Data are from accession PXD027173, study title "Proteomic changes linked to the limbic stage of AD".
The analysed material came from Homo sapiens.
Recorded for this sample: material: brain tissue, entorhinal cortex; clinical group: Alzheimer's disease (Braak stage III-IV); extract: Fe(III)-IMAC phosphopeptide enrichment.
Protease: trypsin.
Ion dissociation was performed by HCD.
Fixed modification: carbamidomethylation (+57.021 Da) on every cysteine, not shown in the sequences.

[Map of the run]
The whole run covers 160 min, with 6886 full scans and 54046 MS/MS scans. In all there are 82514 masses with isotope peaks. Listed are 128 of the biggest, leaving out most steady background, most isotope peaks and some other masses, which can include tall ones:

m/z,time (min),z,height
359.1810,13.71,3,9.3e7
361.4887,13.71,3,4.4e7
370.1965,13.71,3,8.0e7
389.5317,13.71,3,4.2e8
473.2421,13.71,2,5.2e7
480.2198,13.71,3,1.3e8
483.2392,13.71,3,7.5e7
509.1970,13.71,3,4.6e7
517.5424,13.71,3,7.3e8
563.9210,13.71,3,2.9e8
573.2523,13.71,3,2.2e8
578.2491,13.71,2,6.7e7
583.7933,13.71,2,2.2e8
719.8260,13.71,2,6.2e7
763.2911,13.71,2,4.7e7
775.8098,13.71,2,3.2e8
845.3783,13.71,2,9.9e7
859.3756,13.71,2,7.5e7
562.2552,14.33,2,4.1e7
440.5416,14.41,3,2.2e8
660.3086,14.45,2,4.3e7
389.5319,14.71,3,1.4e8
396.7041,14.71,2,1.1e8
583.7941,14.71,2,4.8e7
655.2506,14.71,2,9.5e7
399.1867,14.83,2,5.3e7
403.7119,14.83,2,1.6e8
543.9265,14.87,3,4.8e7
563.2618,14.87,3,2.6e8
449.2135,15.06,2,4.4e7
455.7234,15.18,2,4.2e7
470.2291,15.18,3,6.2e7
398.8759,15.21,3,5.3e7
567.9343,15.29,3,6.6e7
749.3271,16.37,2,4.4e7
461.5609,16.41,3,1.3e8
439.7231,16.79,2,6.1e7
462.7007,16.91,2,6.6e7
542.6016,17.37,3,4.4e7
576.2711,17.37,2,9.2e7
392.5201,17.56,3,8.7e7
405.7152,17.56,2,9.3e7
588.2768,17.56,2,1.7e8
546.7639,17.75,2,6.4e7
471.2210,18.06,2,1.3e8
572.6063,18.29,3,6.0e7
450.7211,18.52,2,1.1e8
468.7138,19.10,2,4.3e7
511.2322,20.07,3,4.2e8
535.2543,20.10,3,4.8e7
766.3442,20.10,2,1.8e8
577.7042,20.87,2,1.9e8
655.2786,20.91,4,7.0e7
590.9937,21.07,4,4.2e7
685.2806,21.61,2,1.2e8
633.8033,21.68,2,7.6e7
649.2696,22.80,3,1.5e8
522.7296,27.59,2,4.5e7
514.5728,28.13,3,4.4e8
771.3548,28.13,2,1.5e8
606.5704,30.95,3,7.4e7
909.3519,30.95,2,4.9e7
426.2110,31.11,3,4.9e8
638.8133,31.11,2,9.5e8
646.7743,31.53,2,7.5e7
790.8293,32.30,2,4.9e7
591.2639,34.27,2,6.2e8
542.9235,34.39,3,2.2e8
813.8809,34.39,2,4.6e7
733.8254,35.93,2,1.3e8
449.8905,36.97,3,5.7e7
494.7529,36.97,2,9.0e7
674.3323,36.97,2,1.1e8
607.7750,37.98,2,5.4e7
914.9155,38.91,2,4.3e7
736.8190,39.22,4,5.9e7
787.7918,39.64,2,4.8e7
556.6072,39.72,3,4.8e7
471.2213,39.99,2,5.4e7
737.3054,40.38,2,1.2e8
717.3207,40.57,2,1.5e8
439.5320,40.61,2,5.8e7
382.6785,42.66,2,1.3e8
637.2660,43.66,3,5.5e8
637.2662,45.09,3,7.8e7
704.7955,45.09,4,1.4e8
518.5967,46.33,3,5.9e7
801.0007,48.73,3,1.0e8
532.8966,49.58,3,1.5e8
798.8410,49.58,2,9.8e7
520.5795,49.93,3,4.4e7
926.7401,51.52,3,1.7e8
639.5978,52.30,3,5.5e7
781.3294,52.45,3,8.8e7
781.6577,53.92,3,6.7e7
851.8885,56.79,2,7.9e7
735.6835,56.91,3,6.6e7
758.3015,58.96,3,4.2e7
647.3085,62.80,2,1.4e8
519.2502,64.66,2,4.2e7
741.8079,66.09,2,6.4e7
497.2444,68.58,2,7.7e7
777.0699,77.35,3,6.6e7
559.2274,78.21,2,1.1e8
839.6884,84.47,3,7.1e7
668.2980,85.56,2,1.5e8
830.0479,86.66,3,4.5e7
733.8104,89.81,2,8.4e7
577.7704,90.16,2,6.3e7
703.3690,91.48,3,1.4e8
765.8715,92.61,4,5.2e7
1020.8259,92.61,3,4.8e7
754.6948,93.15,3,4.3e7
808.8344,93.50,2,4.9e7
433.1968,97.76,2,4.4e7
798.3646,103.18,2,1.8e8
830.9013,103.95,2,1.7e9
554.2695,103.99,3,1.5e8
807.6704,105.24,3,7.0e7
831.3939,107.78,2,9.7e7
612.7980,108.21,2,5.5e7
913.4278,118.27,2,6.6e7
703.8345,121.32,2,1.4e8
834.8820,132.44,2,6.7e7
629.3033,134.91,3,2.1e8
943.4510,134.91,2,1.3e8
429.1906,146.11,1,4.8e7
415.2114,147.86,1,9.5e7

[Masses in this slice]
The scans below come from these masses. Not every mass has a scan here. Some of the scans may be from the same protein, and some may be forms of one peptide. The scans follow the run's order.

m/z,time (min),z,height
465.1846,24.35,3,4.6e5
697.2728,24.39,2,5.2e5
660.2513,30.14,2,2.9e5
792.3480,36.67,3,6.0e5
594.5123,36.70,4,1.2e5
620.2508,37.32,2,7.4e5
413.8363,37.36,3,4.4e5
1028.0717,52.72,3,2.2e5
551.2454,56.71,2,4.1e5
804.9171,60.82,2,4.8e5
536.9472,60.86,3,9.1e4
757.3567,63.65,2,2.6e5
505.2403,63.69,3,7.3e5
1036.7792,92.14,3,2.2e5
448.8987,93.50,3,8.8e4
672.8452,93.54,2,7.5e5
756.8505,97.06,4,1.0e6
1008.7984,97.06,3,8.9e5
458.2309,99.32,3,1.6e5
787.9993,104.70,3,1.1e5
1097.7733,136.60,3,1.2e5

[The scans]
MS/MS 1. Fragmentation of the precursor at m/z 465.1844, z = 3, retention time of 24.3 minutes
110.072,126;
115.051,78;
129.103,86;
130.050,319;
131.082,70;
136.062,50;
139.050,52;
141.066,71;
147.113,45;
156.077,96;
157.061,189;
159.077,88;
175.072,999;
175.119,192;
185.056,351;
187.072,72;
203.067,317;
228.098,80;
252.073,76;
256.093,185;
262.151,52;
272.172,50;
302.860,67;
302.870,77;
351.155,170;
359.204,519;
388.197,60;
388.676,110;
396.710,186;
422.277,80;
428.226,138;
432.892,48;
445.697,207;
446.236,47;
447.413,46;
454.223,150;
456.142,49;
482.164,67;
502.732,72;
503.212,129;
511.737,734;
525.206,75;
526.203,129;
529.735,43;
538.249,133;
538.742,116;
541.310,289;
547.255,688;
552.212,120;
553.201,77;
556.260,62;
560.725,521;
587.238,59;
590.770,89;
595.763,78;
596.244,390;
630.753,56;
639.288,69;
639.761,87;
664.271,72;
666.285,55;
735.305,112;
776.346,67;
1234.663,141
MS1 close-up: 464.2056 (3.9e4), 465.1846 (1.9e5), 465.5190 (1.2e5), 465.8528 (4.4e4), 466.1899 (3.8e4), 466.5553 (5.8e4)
Best hit: DSADDNHLS[+79.9663]PSR
Conf.: almost certain
Next best: none close
From: Potassium voltage-gated channel subfamily B member 2 (KCNB2, Q92953)
What each peak is:
175.119 y1 +R
262.151 y2 +S
359.204 y3 +P
526.203 y4 +S[+79.9663]
639.288 y5 +L
776.346 y6 +H
388.676 y6²⁺
445.697 y7²⁺ +N
503.212 y8²⁺ +D
560.725 y9²⁺ +D
596.244 y10²⁺ +A
639.761 y11²⁺ +S
203.067 b2 +DS
428.226 y4-H3PO4
541.310 y5-H3PO4
396.710 y7-H3PO4²⁺
454.223 y8-H3PO4²⁺
511.737 y9-H3PO4²⁺
552.212 y9-NH3²⁺
547.255 y10-H3PO4²⁺
587.238 y10-H2O²⁺
590.770 y11-H3PO4²⁺
630.753 y11-H2O²⁺
185.056 b2-H2O
256.093 b3-H2O
175.072 a2
131.082 internal-SA-CO
141.066 internal-SA-H2O
159.077 internal-SA
187.072 internal-AD
482.164 internal-DDNH
110.072 H immonium

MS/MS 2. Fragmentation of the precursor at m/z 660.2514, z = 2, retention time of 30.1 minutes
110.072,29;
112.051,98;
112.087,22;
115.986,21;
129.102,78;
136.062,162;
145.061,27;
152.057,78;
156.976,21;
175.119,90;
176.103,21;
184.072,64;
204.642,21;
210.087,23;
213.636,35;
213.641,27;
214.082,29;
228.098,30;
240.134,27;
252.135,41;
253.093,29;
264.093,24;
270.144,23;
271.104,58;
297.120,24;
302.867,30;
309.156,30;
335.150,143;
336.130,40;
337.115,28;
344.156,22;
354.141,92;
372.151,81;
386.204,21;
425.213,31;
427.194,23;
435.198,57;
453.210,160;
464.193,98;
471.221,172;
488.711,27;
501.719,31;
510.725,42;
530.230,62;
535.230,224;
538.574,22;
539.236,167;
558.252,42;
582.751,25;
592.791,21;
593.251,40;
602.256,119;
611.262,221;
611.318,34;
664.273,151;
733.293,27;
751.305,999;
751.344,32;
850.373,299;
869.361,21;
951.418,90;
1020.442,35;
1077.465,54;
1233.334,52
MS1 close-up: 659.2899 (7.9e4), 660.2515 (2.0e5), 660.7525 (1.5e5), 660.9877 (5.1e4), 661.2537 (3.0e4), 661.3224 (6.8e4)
Best hit: GSGS[+79.9663]TVSEAECR
Conf.: almost certain
Next best: none close
From: PHD finger protein 24 (PHF24, Q9UPV7)
What each peak is:
175.119 y1 +R
335.150 y2 +C
464.193 y3 +E
535.230 y4 +A
664.273 y5 +E
751.305 y6 +S
850.373 y7 +V
951.418 y8 +T
145.061 b2 +GS
733.293 y6-H2O
1020.442 y9-H3PO4
510.725 y9-H3PO4²⁺
1077.465 y10-H3PO4
539.236 y10-H3PO4²⁺
582.751 y11-H3PO4²⁺
184.072 b3-H2O
271.104 b4-H3PO4
372.151 b5-H3PO4
471.221 b6-H3PO4
558.252 b7-H3PO4
611.262 precursor-H3PO4²⁺
112.087 R-NH3 immonium

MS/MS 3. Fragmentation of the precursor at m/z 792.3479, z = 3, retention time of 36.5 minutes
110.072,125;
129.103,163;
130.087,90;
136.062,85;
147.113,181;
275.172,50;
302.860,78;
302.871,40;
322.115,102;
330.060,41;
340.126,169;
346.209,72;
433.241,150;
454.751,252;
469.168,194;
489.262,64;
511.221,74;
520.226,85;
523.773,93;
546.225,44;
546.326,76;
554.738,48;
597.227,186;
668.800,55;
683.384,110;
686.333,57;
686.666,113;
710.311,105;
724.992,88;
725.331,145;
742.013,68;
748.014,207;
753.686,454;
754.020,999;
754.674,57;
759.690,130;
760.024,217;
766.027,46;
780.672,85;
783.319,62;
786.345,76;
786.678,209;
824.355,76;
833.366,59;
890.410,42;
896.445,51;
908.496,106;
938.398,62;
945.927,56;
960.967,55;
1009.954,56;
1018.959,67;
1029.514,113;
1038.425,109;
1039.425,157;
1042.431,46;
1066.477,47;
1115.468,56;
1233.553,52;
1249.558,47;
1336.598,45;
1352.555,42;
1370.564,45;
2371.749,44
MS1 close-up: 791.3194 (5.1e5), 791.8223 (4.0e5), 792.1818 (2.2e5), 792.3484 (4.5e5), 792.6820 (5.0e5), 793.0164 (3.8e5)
Best hit: DSHEQLNNTSSSS[+79.9663]PQHLSAQK
Conf.: highly likely
Next best: none close
From: Potassium voltage-gated channel subfamily B member 2 (KCNB2, Q92953)
What each peak is:
147.113 y1 +K
275.172 y2 +Q
346.209 y3 +A
433.241 y4 +S
546.326 y5 +L
683.384 y6 +H
908.496 y8 +PQ
454.751 y8²⁺
1249.558 y11 +SSS[+79.9663]
1336.598 y12 +S
668.800 y12²⁺
833.366 y15²⁺ +NNT
724.992 y19³⁺
340.126 b3 +DSH
469.168 b4 +E
597.227 b5 +Q
710.311 b6 +L
824.355 b7 +N
938.398 b8 +N
520.226 b9²⁺ +T
129.103 y1-H2O
130.087 y1-NH3
489.262 y9-H3PO4²⁺
1009.954 y18-NH3²⁺
322.115 b3-H2O
511.221 b9-H2O²⁺
554.738 b10-H2O²⁺
1042.431 b19-NH3²⁺
759.690 precursor-H3PO4³⁺
786.345 precursor-H2O³⁺
786.678 precursor-NH3³⁺
110.072 H immonium
725.331 y19³⁺+i
760.024 precursor-H3PO4³⁺+i

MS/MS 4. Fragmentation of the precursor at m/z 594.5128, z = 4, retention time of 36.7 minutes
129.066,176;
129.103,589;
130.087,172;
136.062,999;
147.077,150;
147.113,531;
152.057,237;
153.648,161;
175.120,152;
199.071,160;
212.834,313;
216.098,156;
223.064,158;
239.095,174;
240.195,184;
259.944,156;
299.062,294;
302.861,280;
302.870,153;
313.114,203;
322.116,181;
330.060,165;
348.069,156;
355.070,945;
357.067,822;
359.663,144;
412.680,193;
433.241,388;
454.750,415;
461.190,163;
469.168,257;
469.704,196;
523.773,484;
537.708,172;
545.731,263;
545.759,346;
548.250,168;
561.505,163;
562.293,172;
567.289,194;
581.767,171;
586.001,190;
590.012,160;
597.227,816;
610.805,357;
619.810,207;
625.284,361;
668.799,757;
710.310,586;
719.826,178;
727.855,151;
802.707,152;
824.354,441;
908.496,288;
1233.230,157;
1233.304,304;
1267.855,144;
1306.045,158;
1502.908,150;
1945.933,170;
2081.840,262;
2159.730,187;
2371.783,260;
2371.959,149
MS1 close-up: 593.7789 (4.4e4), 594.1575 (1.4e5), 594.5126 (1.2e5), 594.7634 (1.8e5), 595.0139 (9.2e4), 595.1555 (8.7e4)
The same neutral mass as scan 3, at another charge and at about the same time. Recurring here: scan 3's b5, b6, b7, y1, y4, y8, y8²⁺ and y12²⁺.
Best hit: DSHEQLNNTSSSS[+79.9663]PQHLSAQK
Conf.: more likely than not
Next best: DSHEQLNNTSSS[+79.9663]SPQHLSAQK, less likely
The site of the modification is ambiguous.
From: Potassium voltage-gated channel subfamily B member 2 (KCNB2, Q92953)
What each peak is (top candidate):
147.113 y1 +K
433.241 y4 +SAQ
908.496 y8
454.750 y8²⁺
581.767 y10²⁺ +SS[+79.9663]
625.284 y11²⁺ +S
668.799 y12²⁺ +S
469.168 b4
597.227 b5 +Q
710.310 b6 +L
824.354 b7 +N
412.680 b7²⁺
469.704 b8²⁺ +N
129.103 y1-H2O
130.087 y1-NH3
619.810 y12-H3PO4²⁺
322.116 b3-H2O
461.190 b8-NH3²⁺
590.012 precursor-H2O⁴⁺

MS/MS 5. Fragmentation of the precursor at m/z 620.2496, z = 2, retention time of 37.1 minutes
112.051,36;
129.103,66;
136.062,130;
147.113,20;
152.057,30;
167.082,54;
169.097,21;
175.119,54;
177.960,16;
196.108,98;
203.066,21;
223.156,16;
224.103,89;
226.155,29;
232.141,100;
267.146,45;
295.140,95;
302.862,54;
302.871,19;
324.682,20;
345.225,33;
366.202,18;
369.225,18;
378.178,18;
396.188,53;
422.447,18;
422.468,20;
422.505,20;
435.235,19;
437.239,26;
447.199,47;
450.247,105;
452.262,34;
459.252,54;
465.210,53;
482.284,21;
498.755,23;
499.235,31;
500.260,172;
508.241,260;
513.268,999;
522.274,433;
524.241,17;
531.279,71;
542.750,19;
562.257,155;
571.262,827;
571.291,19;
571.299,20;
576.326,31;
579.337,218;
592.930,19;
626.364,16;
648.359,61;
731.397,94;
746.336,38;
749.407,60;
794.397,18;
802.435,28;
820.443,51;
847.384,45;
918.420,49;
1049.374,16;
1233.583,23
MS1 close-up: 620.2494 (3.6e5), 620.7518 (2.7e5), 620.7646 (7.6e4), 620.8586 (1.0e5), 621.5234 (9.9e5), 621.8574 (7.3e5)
Best hit: GS[+79.9663]PATS[+79.9663]PHLGR
Conf.: almost certain
Next best: none close
From: Ras and Rab interactor 1 (RIN1, Q13671)
What each peak is:
175.119 y1 +R
232.141 y2 +G
345.225 y3 +L
482.284 y4 +H
579.337 y5 +P
746.336 y6 +S[+79.9663]
847.384 y7 +T
918.420 y8 +A
508.241 y9²⁺ +P
648.359 y6-H3PO4
324.682 y6-H3PO4²⁺
749.407 y7-H3PO4
820.443 y8-H3PO4
459.252 y9-H3PO4²⁺
499.235 y9-H2O²⁺
542.750 y10-H3PO4²⁺
224.103 b3-H3PO4
295.140 b4-H3PO4
396.188 b5-H3PO4
571.262 precursor-H3PO4²⁺
169.097 internal-PA

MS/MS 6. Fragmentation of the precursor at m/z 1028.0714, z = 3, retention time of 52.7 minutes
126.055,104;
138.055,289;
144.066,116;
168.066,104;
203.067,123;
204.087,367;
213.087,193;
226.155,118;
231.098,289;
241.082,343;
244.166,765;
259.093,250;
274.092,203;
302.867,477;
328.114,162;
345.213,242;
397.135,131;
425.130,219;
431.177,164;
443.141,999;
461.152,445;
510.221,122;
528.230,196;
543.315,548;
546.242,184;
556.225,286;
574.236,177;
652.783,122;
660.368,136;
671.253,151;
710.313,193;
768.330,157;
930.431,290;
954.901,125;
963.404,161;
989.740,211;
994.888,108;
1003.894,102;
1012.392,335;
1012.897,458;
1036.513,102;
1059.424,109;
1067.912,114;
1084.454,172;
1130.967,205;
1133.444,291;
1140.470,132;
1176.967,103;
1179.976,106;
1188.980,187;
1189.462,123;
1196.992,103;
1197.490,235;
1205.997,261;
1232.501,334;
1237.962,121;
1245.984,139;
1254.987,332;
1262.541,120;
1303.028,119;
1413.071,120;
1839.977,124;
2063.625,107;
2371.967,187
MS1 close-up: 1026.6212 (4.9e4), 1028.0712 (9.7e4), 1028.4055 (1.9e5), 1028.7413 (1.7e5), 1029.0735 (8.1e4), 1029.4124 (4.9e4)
Best hit: EESDIDQNQSDDGDTETS[+79.9663]PTKS[+79.9663]PTTPK
Conf.: more likely than not
Next best: EESDIDQNQSDDGDTET[+79.9663]SPTKS[+79.9663]PTTPK, less likely
The site of the modification is ambiguous.
From: Ras-specific guanine nucleotide-releasing factor 1 (RASGRF1, Q13972)
What each peak is (top candidate):
244.166 y2 +PK
345.213 y3 +T
543.315 y5 +PT
710.313 y6 +S[+79.9663]
1036.513 y9 +PTK
652.783 y11²⁺ +TS[+79.9663]
1012.392 y18²⁺
1133.444 y20²⁺ +NQ
1254.987 y22²⁺ +DQ
259.093 b2 +EE
461.152 b4 +SD
574.236 b5 +I
1059.424 b9
226.155 y2-H2O
963.404 y18-H3PO4²⁺
1067.912 y19-NH3²⁺
1084.454 y20-H3PO4²⁺
1205.997 y22-H3PO4²⁺
1245.984 y22-H2O²⁺
1262.541 y23-H3PO4²⁺
1303.028 y23-NH3²⁺
241.082 b2-H2O
328.114 b3-H2O
443.141 b4-H2O
556.225 b5-H2O
671.253 b6-H2O
231.098 a2
546.242 a5
203.067 internal-SD
431.177 internal-SDID
1012.897 y18²⁺+i

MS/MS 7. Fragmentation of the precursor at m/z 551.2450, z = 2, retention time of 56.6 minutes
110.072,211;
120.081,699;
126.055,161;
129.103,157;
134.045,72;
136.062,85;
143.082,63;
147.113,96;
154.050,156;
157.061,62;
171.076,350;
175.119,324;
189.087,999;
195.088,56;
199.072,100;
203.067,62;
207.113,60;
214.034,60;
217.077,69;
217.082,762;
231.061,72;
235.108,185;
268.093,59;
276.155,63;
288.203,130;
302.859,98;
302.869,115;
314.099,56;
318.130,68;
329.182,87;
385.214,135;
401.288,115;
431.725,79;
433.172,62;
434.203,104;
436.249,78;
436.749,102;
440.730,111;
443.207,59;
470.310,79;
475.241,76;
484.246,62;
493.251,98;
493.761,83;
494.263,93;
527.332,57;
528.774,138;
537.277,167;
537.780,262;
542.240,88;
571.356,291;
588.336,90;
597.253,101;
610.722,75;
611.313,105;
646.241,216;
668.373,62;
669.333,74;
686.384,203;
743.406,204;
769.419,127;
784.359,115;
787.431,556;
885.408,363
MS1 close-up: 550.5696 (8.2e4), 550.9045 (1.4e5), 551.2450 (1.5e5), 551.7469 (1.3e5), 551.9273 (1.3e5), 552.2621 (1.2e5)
Best hit: SETDTS[+79.9663]LIR
Conf.: highly likely
Next best: SETDT[+79.9663]SLIR, less likely
The site of the modification is ambiguous.
From: T-complex protein 1 subunit zeta (CCT6A, P40227)
What each peak is (top candidate):
175.119 y1 +R
288.203 y2 +I
401.288 y3 +L
669.333 y5 +TS[+79.9663]
784.359 y6 +D
885.408 y7 +T
443.207 y7²⁺
217.082 b2 +SE
318.130 b3 +T
470.310 y4-H3PO4
571.356 y5-H3PO4
686.384 y6-H3PO4
787.431 y7-H3PO4
434.203 y7-H2O²⁺
199.072 b2-H2O
189.087 a2
542.240 precursor-H2O²⁺

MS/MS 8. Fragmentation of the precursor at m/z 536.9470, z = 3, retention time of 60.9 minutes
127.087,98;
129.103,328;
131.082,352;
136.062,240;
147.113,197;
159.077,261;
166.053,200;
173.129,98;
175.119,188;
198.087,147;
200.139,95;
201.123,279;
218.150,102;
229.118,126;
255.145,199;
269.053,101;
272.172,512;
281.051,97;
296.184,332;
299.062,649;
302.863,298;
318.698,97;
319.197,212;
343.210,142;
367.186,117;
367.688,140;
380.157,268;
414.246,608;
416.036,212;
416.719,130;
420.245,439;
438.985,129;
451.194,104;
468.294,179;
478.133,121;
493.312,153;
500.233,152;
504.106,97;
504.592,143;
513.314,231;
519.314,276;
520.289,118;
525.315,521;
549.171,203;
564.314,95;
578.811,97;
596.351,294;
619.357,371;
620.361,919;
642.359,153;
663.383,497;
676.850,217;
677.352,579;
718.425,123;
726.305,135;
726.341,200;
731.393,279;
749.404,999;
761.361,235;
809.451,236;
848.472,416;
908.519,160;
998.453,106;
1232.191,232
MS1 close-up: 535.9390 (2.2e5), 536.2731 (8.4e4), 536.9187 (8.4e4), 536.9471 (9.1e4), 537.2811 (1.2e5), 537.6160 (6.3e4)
Best hit: TS[+79.9663]PKPAVVETVTTAK
Conf.: highly likely
Next best: T[+79.9663]SPKPAVVETVTTAK, less likely
The site of the modification is ambiguous.
From: Methionine--tRNA ligase, cytoplasmic (MARS1, P56192)
What each peak is (top candidate):
147.113 y1 +K
218.150 y2 +A
319.197 y3 +T
420.245 y4 +T
519.314 y5 +V
620.361 y6 +T
749.404 y7 +E
848.472 y8 +V
269.053 b2 +TS[+79.9663]
761.361 b7
129.103 y1-H2O
200.139 y2-H2O
201.123 y2-NH3
731.393 y7-H2O
564.314 b6-H3PO4
663.383 b7-H3PO4
493.312 internal-PKPAV

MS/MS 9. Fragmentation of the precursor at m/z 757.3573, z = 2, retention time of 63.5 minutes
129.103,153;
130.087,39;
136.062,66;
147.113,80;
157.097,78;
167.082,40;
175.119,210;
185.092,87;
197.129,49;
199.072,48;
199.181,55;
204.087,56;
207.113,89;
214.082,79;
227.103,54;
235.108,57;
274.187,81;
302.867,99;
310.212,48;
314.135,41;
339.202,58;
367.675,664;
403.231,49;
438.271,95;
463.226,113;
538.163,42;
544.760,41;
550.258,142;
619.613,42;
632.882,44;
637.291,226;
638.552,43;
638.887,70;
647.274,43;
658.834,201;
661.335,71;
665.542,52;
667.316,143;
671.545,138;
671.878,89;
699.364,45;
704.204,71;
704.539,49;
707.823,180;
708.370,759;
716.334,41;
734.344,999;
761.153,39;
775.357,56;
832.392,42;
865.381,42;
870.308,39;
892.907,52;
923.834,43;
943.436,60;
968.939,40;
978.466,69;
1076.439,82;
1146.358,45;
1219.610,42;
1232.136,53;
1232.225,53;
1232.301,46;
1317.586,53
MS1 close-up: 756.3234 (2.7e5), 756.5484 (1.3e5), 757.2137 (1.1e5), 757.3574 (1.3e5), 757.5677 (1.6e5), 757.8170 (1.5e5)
Best hit: VPLQLES[+79.9663]PHEER
Conf.: almost certain
Next best: none close
From: Diacylglycerol kinase eta (DGKH, Q86XP1)
What each peak is:
175.119 y1 +R
667.316 y5
1076.439 y8 +LES[+79.9663]
1317.586 y10 +LQ
707.823 y11²⁺ +P
197.129 b2 +VP
310.212 b3 +L
438.271 b4 +Q
865.381 y7-H3PO4
978.466 y8-H3PO4
1219.610 y10-H3PO4
658.834 y11-H3PO4²⁺
708.370 precursor-H3PO4²⁺
339.202 internal-PLQ

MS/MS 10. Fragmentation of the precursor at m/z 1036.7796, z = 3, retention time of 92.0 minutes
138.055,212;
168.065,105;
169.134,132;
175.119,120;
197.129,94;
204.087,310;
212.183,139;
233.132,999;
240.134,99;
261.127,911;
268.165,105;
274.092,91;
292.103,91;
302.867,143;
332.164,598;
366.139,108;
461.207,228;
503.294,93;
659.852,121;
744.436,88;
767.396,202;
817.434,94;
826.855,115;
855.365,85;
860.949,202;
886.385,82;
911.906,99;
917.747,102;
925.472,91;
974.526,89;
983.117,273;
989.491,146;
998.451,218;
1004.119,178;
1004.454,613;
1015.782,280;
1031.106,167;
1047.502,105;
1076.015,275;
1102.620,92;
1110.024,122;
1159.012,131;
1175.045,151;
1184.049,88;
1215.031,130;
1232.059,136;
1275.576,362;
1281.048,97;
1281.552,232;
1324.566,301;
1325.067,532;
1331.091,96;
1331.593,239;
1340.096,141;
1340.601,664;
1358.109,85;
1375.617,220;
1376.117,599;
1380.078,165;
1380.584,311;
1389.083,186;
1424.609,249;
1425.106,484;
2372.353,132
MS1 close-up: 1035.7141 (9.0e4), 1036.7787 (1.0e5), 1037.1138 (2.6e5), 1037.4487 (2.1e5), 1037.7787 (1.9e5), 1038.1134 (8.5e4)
Best hit: M[+15.9949]LAESDES[+79.9663]GDEESVSQTDKTELQNTLR
Conf.: highly likely
Next best: M[+15.9949]LAESDESGDEES[+79.9663]VSQTDKTELQNTLR, less likely
The site of the modification is ambiguous.
From: Oxysterol-binding protein 1 (OSBP, P22059)
What each peak is (top candidate):
175.119 y1 +R
503.294 y4 +NTL
744.436 y6 +LQ
974.526 y8 +TE
1102.620 y9 +K
659.852 y11²⁺ +TD
767.396 y13²⁺ +SQ
989.491 y17²⁺
1159.012 y20²⁺ +S[+79.9663]GD
1281.048 y22²⁺ +DE
1324.566 y23²⁺ +S
1389.083 y24²⁺ +E
1424.609 y25²⁺ +A
261.127 b2 +M[+15.9949]L
332.164 b3 +A
461.207 b4 +E
1110.024 y20-H3PO4²⁺
1215.031 y21-NH3²⁺
1232.059 y22-H3PO4²⁺
1275.576 y23-H3PO4²⁺
1340.096 y24-H3PO4²⁺
1380.078 y24-H2O²⁺
1380.584 y24-NH3²⁺
1375.617 y25-H3PO4²⁺
197.129 b2-CH4SO
268.165 b3-CH4SO
233.132 a2
1004.119 precursor-H3PO4³⁺
1031.106 precursor-NH3³⁺
1004.454 precursor-H3PO4³⁺+i
1281.552 y22²⁺+i
1325.067 y23²⁺+i
1376.117 y25-H3PO4²⁺+i
1425.106 y25²⁺+i

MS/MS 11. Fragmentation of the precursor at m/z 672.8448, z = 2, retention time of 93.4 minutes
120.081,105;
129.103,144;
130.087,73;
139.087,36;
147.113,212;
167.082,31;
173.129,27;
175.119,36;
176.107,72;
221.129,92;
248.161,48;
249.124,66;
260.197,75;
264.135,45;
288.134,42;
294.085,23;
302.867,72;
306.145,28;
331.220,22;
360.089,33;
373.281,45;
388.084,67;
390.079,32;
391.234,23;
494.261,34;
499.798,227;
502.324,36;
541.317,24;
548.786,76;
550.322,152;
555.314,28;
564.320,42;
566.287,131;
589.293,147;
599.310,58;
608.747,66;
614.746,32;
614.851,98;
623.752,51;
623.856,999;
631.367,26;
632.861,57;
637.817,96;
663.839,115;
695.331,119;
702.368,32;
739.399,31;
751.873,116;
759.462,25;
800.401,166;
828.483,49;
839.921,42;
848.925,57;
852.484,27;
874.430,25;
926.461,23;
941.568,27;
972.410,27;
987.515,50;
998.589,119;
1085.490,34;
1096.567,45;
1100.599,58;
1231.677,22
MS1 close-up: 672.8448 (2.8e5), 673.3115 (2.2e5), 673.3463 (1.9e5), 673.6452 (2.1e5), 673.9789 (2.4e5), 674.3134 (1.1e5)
Best hit: FTGLS[+79.9663]KEELLK
Conf.: almost certain
Next best: none close
From: Amino acid transporter heavy chain SLC3A2 (SLC3A2, P08195)
What each peak is:
147.113 y1 +K
260.197 y2 +L
373.281 y3 +L
502.324 y4 +E
631.367 y5 +E
759.462 y6 +K
926.461 y7 +S[+79.9663]
1096.567 y9 +GL
548.786 y9²⁺
599.310 y10²⁺ +T
249.124 b2 +FT
306.145 b3 +G
972.410 b8
1085.490 b9 +L
129.103 y1-H2O
130.087 y1-NH3
828.483 y7-H3PO4
941.568 y8-H3PO4
998.589 y9-H3PO4
499.798 y9-H3PO4²⁺
550.322 y10-H3PO4²⁺
288.134 b3-H2O
874.430 b8-H3PO4
987.515 b9-H3PO4
494.261 b9-H3PO4²⁺
1100.599 b10-H3PO4
221.129 a2
623.856 precursor-H3PO4²⁺
663.839 precursor-H2O²⁺
120.081 F immonium

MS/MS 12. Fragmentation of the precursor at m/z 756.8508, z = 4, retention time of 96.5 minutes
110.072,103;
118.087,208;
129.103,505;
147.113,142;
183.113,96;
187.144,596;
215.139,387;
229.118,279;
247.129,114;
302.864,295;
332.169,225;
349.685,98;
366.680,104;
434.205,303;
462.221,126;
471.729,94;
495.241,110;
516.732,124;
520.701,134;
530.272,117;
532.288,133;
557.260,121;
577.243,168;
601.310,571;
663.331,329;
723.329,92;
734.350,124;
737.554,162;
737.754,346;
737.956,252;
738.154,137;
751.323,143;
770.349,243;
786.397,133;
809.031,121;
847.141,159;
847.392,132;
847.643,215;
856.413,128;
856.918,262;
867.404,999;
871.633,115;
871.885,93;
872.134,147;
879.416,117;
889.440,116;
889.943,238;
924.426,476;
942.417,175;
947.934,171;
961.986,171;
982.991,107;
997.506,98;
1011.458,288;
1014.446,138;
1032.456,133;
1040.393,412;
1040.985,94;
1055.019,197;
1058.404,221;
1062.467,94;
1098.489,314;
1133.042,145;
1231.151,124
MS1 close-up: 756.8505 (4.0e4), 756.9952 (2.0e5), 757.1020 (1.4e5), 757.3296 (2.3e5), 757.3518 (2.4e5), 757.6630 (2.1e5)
Best hit: RFPEAPSCSVSISHVGPIADSS[+79.9663]PASSSSK
Conf.: more likely than not
Next best: RFPEAPSCSVSISHVGPIADS[+79.9663]SPASSSSK, less likely
The site of the modification is ambiguous.
From: PHD finger protein 24 (PHF24, Q9UPV7)
What each peak is (top candidate):
147.113 y1 +K
495.241 y5
663.331 y7 +PA
332.169 y7²⁺
530.272 b4
601.310 b5 +A
349.685 b6²⁺ +P
1032.456 b9 +SCS
516.732 b9²⁺
856.413 b16²⁺
129.103 y1-H2O
366.680 y8-H3PO4²⁺
1014.446 b9-H2O
557.260 b10-H2O²⁺
110.072 H immonium
856.918 b16²⁺+i

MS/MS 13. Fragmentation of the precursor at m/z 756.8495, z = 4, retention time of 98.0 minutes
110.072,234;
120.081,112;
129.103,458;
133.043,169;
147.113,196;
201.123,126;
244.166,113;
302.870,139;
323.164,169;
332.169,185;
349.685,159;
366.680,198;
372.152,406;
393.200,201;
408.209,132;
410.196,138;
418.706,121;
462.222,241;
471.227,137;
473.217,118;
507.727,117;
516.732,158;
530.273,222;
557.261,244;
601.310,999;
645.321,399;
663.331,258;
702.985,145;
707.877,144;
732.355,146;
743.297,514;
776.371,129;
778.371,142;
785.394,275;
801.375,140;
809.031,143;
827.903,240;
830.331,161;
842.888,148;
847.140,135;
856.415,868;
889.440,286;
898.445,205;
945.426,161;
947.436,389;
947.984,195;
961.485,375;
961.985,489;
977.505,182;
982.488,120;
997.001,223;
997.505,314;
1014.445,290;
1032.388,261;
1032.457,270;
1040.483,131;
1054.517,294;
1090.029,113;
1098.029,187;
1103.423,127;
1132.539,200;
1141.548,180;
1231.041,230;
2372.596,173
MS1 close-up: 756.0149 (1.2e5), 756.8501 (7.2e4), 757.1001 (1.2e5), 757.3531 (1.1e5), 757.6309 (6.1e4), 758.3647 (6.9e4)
Best hit: RFPEAPSCSVSISHVGPIADSSPAS[+79.9663]SSSK
Conf.: highly likely
Next best: none close
From: PHD finger protein 24 (PHF24, Q9UPV7)
What each peak is:
147.113 y1 +K
408.209 y4 +SSS
743.297 y7 +PAS[+79.9663]
372.152 y7²⁺
830.331 y8 +S
1032.388 y10 +DS
1103.423 y11 +A
947.436 y19²⁺
1040.483 y21²⁺ +SV
530.273 b4
601.310 b5 +A
349.685 b6²⁺ +P
785.394 b7 +S
393.200 b7²⁺
945.426 b8 +C
473.217 b8²⁺
1032.457 b9 +S
516.732 b9²⁺
778.371 b14²⁺
827.903 b15²⁺ +V
856.415 b16²⁺ +G
961.485 b18²⁺ +PI
997.001 b19²⁺ +A
1054.517 b20²⁺ +D
1098.029 b21²⁺ +S
732.355 b21³⁺
1141.548 b22²⁺ +S
129.103 y1-H2O
645.321 y7-H3PO4
323.164 y7-H3PO4²⁺
366.680 y8-H3PO4²⁺
410.196 y9-H3PO4²⁺
898.445 y19-H3PO4²⁺
947.984 y20-H3PO4²⁺
1014.445 b9-H2O
507.727 b9-H2O²⁺
557.261 b10-H2O²⁺
1132.539 b22-H2O²⁺
201.123 internal-SI
110.072 H immonium
120.081 F immonium
133.043 C(cam) immonium
961.985 b18²⁺+i
997.505 b19²⁺+i

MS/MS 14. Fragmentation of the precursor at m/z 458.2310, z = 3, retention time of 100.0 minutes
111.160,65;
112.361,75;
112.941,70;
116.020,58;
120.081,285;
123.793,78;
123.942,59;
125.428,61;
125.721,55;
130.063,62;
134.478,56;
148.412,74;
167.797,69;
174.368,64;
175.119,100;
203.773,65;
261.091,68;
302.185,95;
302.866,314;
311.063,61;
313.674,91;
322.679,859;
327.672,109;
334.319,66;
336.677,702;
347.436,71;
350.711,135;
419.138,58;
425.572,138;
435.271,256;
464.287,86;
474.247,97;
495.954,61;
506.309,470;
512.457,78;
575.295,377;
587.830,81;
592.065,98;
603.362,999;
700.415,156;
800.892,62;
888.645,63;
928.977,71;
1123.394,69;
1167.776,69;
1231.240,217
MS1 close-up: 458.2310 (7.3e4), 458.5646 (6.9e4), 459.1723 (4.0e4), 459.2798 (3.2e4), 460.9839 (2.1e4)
Best hit: TSRFT[+79.9663]PPAFIR
Conf.: less likely
Next best: TS[+79.9663]RFTPPAFIR, less likely; T[+79.9663]SRFTPPAFIR, less likely
The site of the modification is ambiguous.
From: PHD finger protein 24 (PHF24, Q9UPV7)
What each peak is (top candidate):
175.119 y1 +R
435.271 y3 +FI
506.309 y4 +A
603.362 y5 +P
302.185 y5²⁺
700.415 y6 +P
350.711 y6²⁺
474.247 b4-H2O
575.295 b5-H3PO4
336.677 b6-H3PO4²⁺
425.572 precursor-H3PO4³⁺
120.081 F immonium

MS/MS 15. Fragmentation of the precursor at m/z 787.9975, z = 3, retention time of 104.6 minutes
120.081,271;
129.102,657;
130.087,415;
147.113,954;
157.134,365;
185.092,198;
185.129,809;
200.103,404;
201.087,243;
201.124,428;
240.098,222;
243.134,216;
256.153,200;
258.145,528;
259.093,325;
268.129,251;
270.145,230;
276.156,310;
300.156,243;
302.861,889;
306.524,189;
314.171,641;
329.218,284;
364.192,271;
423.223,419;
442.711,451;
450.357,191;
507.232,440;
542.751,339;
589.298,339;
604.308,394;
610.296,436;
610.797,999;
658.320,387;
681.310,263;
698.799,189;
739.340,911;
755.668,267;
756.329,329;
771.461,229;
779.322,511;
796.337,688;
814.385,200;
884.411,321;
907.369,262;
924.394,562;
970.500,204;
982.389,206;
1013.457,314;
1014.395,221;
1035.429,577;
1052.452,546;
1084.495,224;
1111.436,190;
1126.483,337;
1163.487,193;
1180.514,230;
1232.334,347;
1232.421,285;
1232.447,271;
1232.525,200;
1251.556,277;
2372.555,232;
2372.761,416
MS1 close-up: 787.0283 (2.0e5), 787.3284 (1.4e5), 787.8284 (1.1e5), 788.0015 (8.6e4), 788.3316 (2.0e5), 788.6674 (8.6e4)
Best hit: PLSSGFS[+79.9663]PEEAQQQDEEFEK
Conf.: almost certain
Next best: none close
From: 182 kDa tankyrase-1-binding protein (TNKS1BP1, Q9C0C2)
What each peak is:
147.113 y1 +K
276.156 y2 +E
423.223 y3 +F
681.310 y5 +EE
796.337 y6 +D
924.394 y7 +Q
1052.452 y8 +Q
1180.514 y9 +Q
1251.556 y10 +A
589.298 b6
982.389 b9 +S[+79.9663]PE
1111.436 b10 +E
129.102 y1-H2O
130.087 y1-NH3
258.145 y2-H2O
907.369 y7-NH3
1035.429 y8-NH3
1163.487 y9-NH3
658.320 b7-H3PO4
884.411 b9-H3PO4
1013.457 b10-H3PO4
1084.495 b11-H3PO4
120.081 F immonium

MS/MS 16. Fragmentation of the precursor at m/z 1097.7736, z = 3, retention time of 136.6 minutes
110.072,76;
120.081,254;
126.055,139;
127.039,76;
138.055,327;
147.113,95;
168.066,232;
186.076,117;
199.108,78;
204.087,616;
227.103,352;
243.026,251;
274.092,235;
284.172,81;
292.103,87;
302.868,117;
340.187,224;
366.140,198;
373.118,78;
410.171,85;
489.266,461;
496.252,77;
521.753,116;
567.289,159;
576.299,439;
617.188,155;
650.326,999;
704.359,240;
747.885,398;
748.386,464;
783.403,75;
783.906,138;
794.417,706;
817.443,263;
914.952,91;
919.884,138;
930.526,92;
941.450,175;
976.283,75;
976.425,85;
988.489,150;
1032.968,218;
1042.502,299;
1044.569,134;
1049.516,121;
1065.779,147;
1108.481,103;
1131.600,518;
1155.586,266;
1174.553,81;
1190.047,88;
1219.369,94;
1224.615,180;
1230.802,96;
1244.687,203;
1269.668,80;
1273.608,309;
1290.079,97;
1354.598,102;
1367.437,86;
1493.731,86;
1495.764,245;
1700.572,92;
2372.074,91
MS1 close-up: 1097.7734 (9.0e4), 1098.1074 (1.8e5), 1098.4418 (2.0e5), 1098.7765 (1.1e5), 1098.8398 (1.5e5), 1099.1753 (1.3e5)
Best hit: GDMS[+79.9663]DEDDENEFFDAPEIITM[+15.9949]PENLGHK
Conf.: highly likely
Next best: none close
From: Oxysterol-binding protein 1 (OSBP, P22059)
What each peak is:
147.113 y1 +K
284.172 y2 +H
794.417 y7
941.450 y8 +M[+15.9949]
1042.502 y9 +T
521.753 y9²⁺
1155.586 y10 +I
747.885 y13²⁺ +PEI
783.403 y14²⁺ +A
373.118 b4-H3PO4
617.188 b6-H3PO4
976.283 b9-H3PO4
1219.369 b11-H3PO4
340.187 internal-PEI
410.171 internal-FFD
110.072 H immonium
120.081 F immonium
748.386 y13²⁺+i
783.906 y14²⁺+i

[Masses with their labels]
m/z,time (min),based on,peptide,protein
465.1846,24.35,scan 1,DSADDNHLS[+79.9663]PSR,KCNB2
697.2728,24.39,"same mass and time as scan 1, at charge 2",DSADDNHLS[+79.9663]PSR,KCNB2
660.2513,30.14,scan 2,GSGS[+79.9663]TVSEAECR,PHF24
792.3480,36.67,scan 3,DSHEQLNNTSSSS[+79.9663]PQHLSAQK,KCNB2
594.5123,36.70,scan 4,DSHEQLNNTSSSS[+79.9663]PQHLSAQK (site uncertain),KCNB2
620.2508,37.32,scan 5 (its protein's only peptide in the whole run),GS[+79.9663]PATS[+79.9663]PHLGR,RIN1 (rests on one peptide)
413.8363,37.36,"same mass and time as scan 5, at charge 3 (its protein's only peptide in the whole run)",GS[+79.9663]PATS[+79.9663]PHLGR,RIN1 (rests on one peptide)
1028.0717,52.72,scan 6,EESDIDQNQSDDGDTETS[+79.9663]PTKS[+79.9663]PTTPK (site uncertain),RASGRF1
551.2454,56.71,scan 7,SETDTS[+79.9663]LIR (site uncertain),CCT6A
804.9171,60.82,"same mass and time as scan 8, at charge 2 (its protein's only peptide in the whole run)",TS[+79.9663]PKPAVVETVTTAK (site uncertain),MARS1 (rests on one peptide)
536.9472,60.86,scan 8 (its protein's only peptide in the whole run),TS[+79.9663]PKPAVVETVTTAK (site uncertain),MARS1 (rests on one peptide)
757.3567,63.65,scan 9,VPLQLES[+79.9663]PHEER,DGKH
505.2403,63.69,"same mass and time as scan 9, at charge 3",VPLQLES[+79.9663]PHEER,DGKH
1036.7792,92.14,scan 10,M[+15.9949]LAESDES[+79.9663]GDEESVSQTDKTELQNTLR (site uncertain),OSBP
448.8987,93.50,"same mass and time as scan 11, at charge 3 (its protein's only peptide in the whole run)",FTGLS[+79.9663]KEELLK,SLC3A2 (rests on one peptide)
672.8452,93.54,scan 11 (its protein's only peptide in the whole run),FTGLS[+79.9663]KEELLK,SLC3A2 (rests on one peptide)
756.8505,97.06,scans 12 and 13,RFPEAPSCSVSISHVGPIADSSPAS[+79.9663]SSSK,PHF24
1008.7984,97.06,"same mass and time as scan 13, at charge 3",RFPEAPSCSVSISHVGPIADSSPAS[+79.9663]SSSK,PHF24
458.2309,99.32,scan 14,TSRFT[+79.9663]PPAFIR (site uncertain),PHF24
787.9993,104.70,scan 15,PLSSGFS[+79.9663]PEEAQQQDEEFEK,TNKS1BP1
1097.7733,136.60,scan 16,GDMS[+79.9663]DEDDENEFFDAPEIITM[+15.9949]PENLGHK,OSBP

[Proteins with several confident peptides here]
- Scans 1, 3 and 4: 2 peptides of Potassium voltage-gated channel subfamily B member 2 (KCNB2, Q92953). These scans cover residues 480-491 and 519-539 of its 911 residues.
- Scans 2, 12, 13 and 14: 3 peptides of PHD finger protein 24 (PHF24, Q9UPV7). These scans cover residues 96-106, 306-317 and 327-355 of its 400 residues.
- Scans 10 and 16: 2 peptides of Oxysterol-binding protein 1 (OSBP, P22059). These scans cover residues 186-212 and 348-375 of its 807 residues.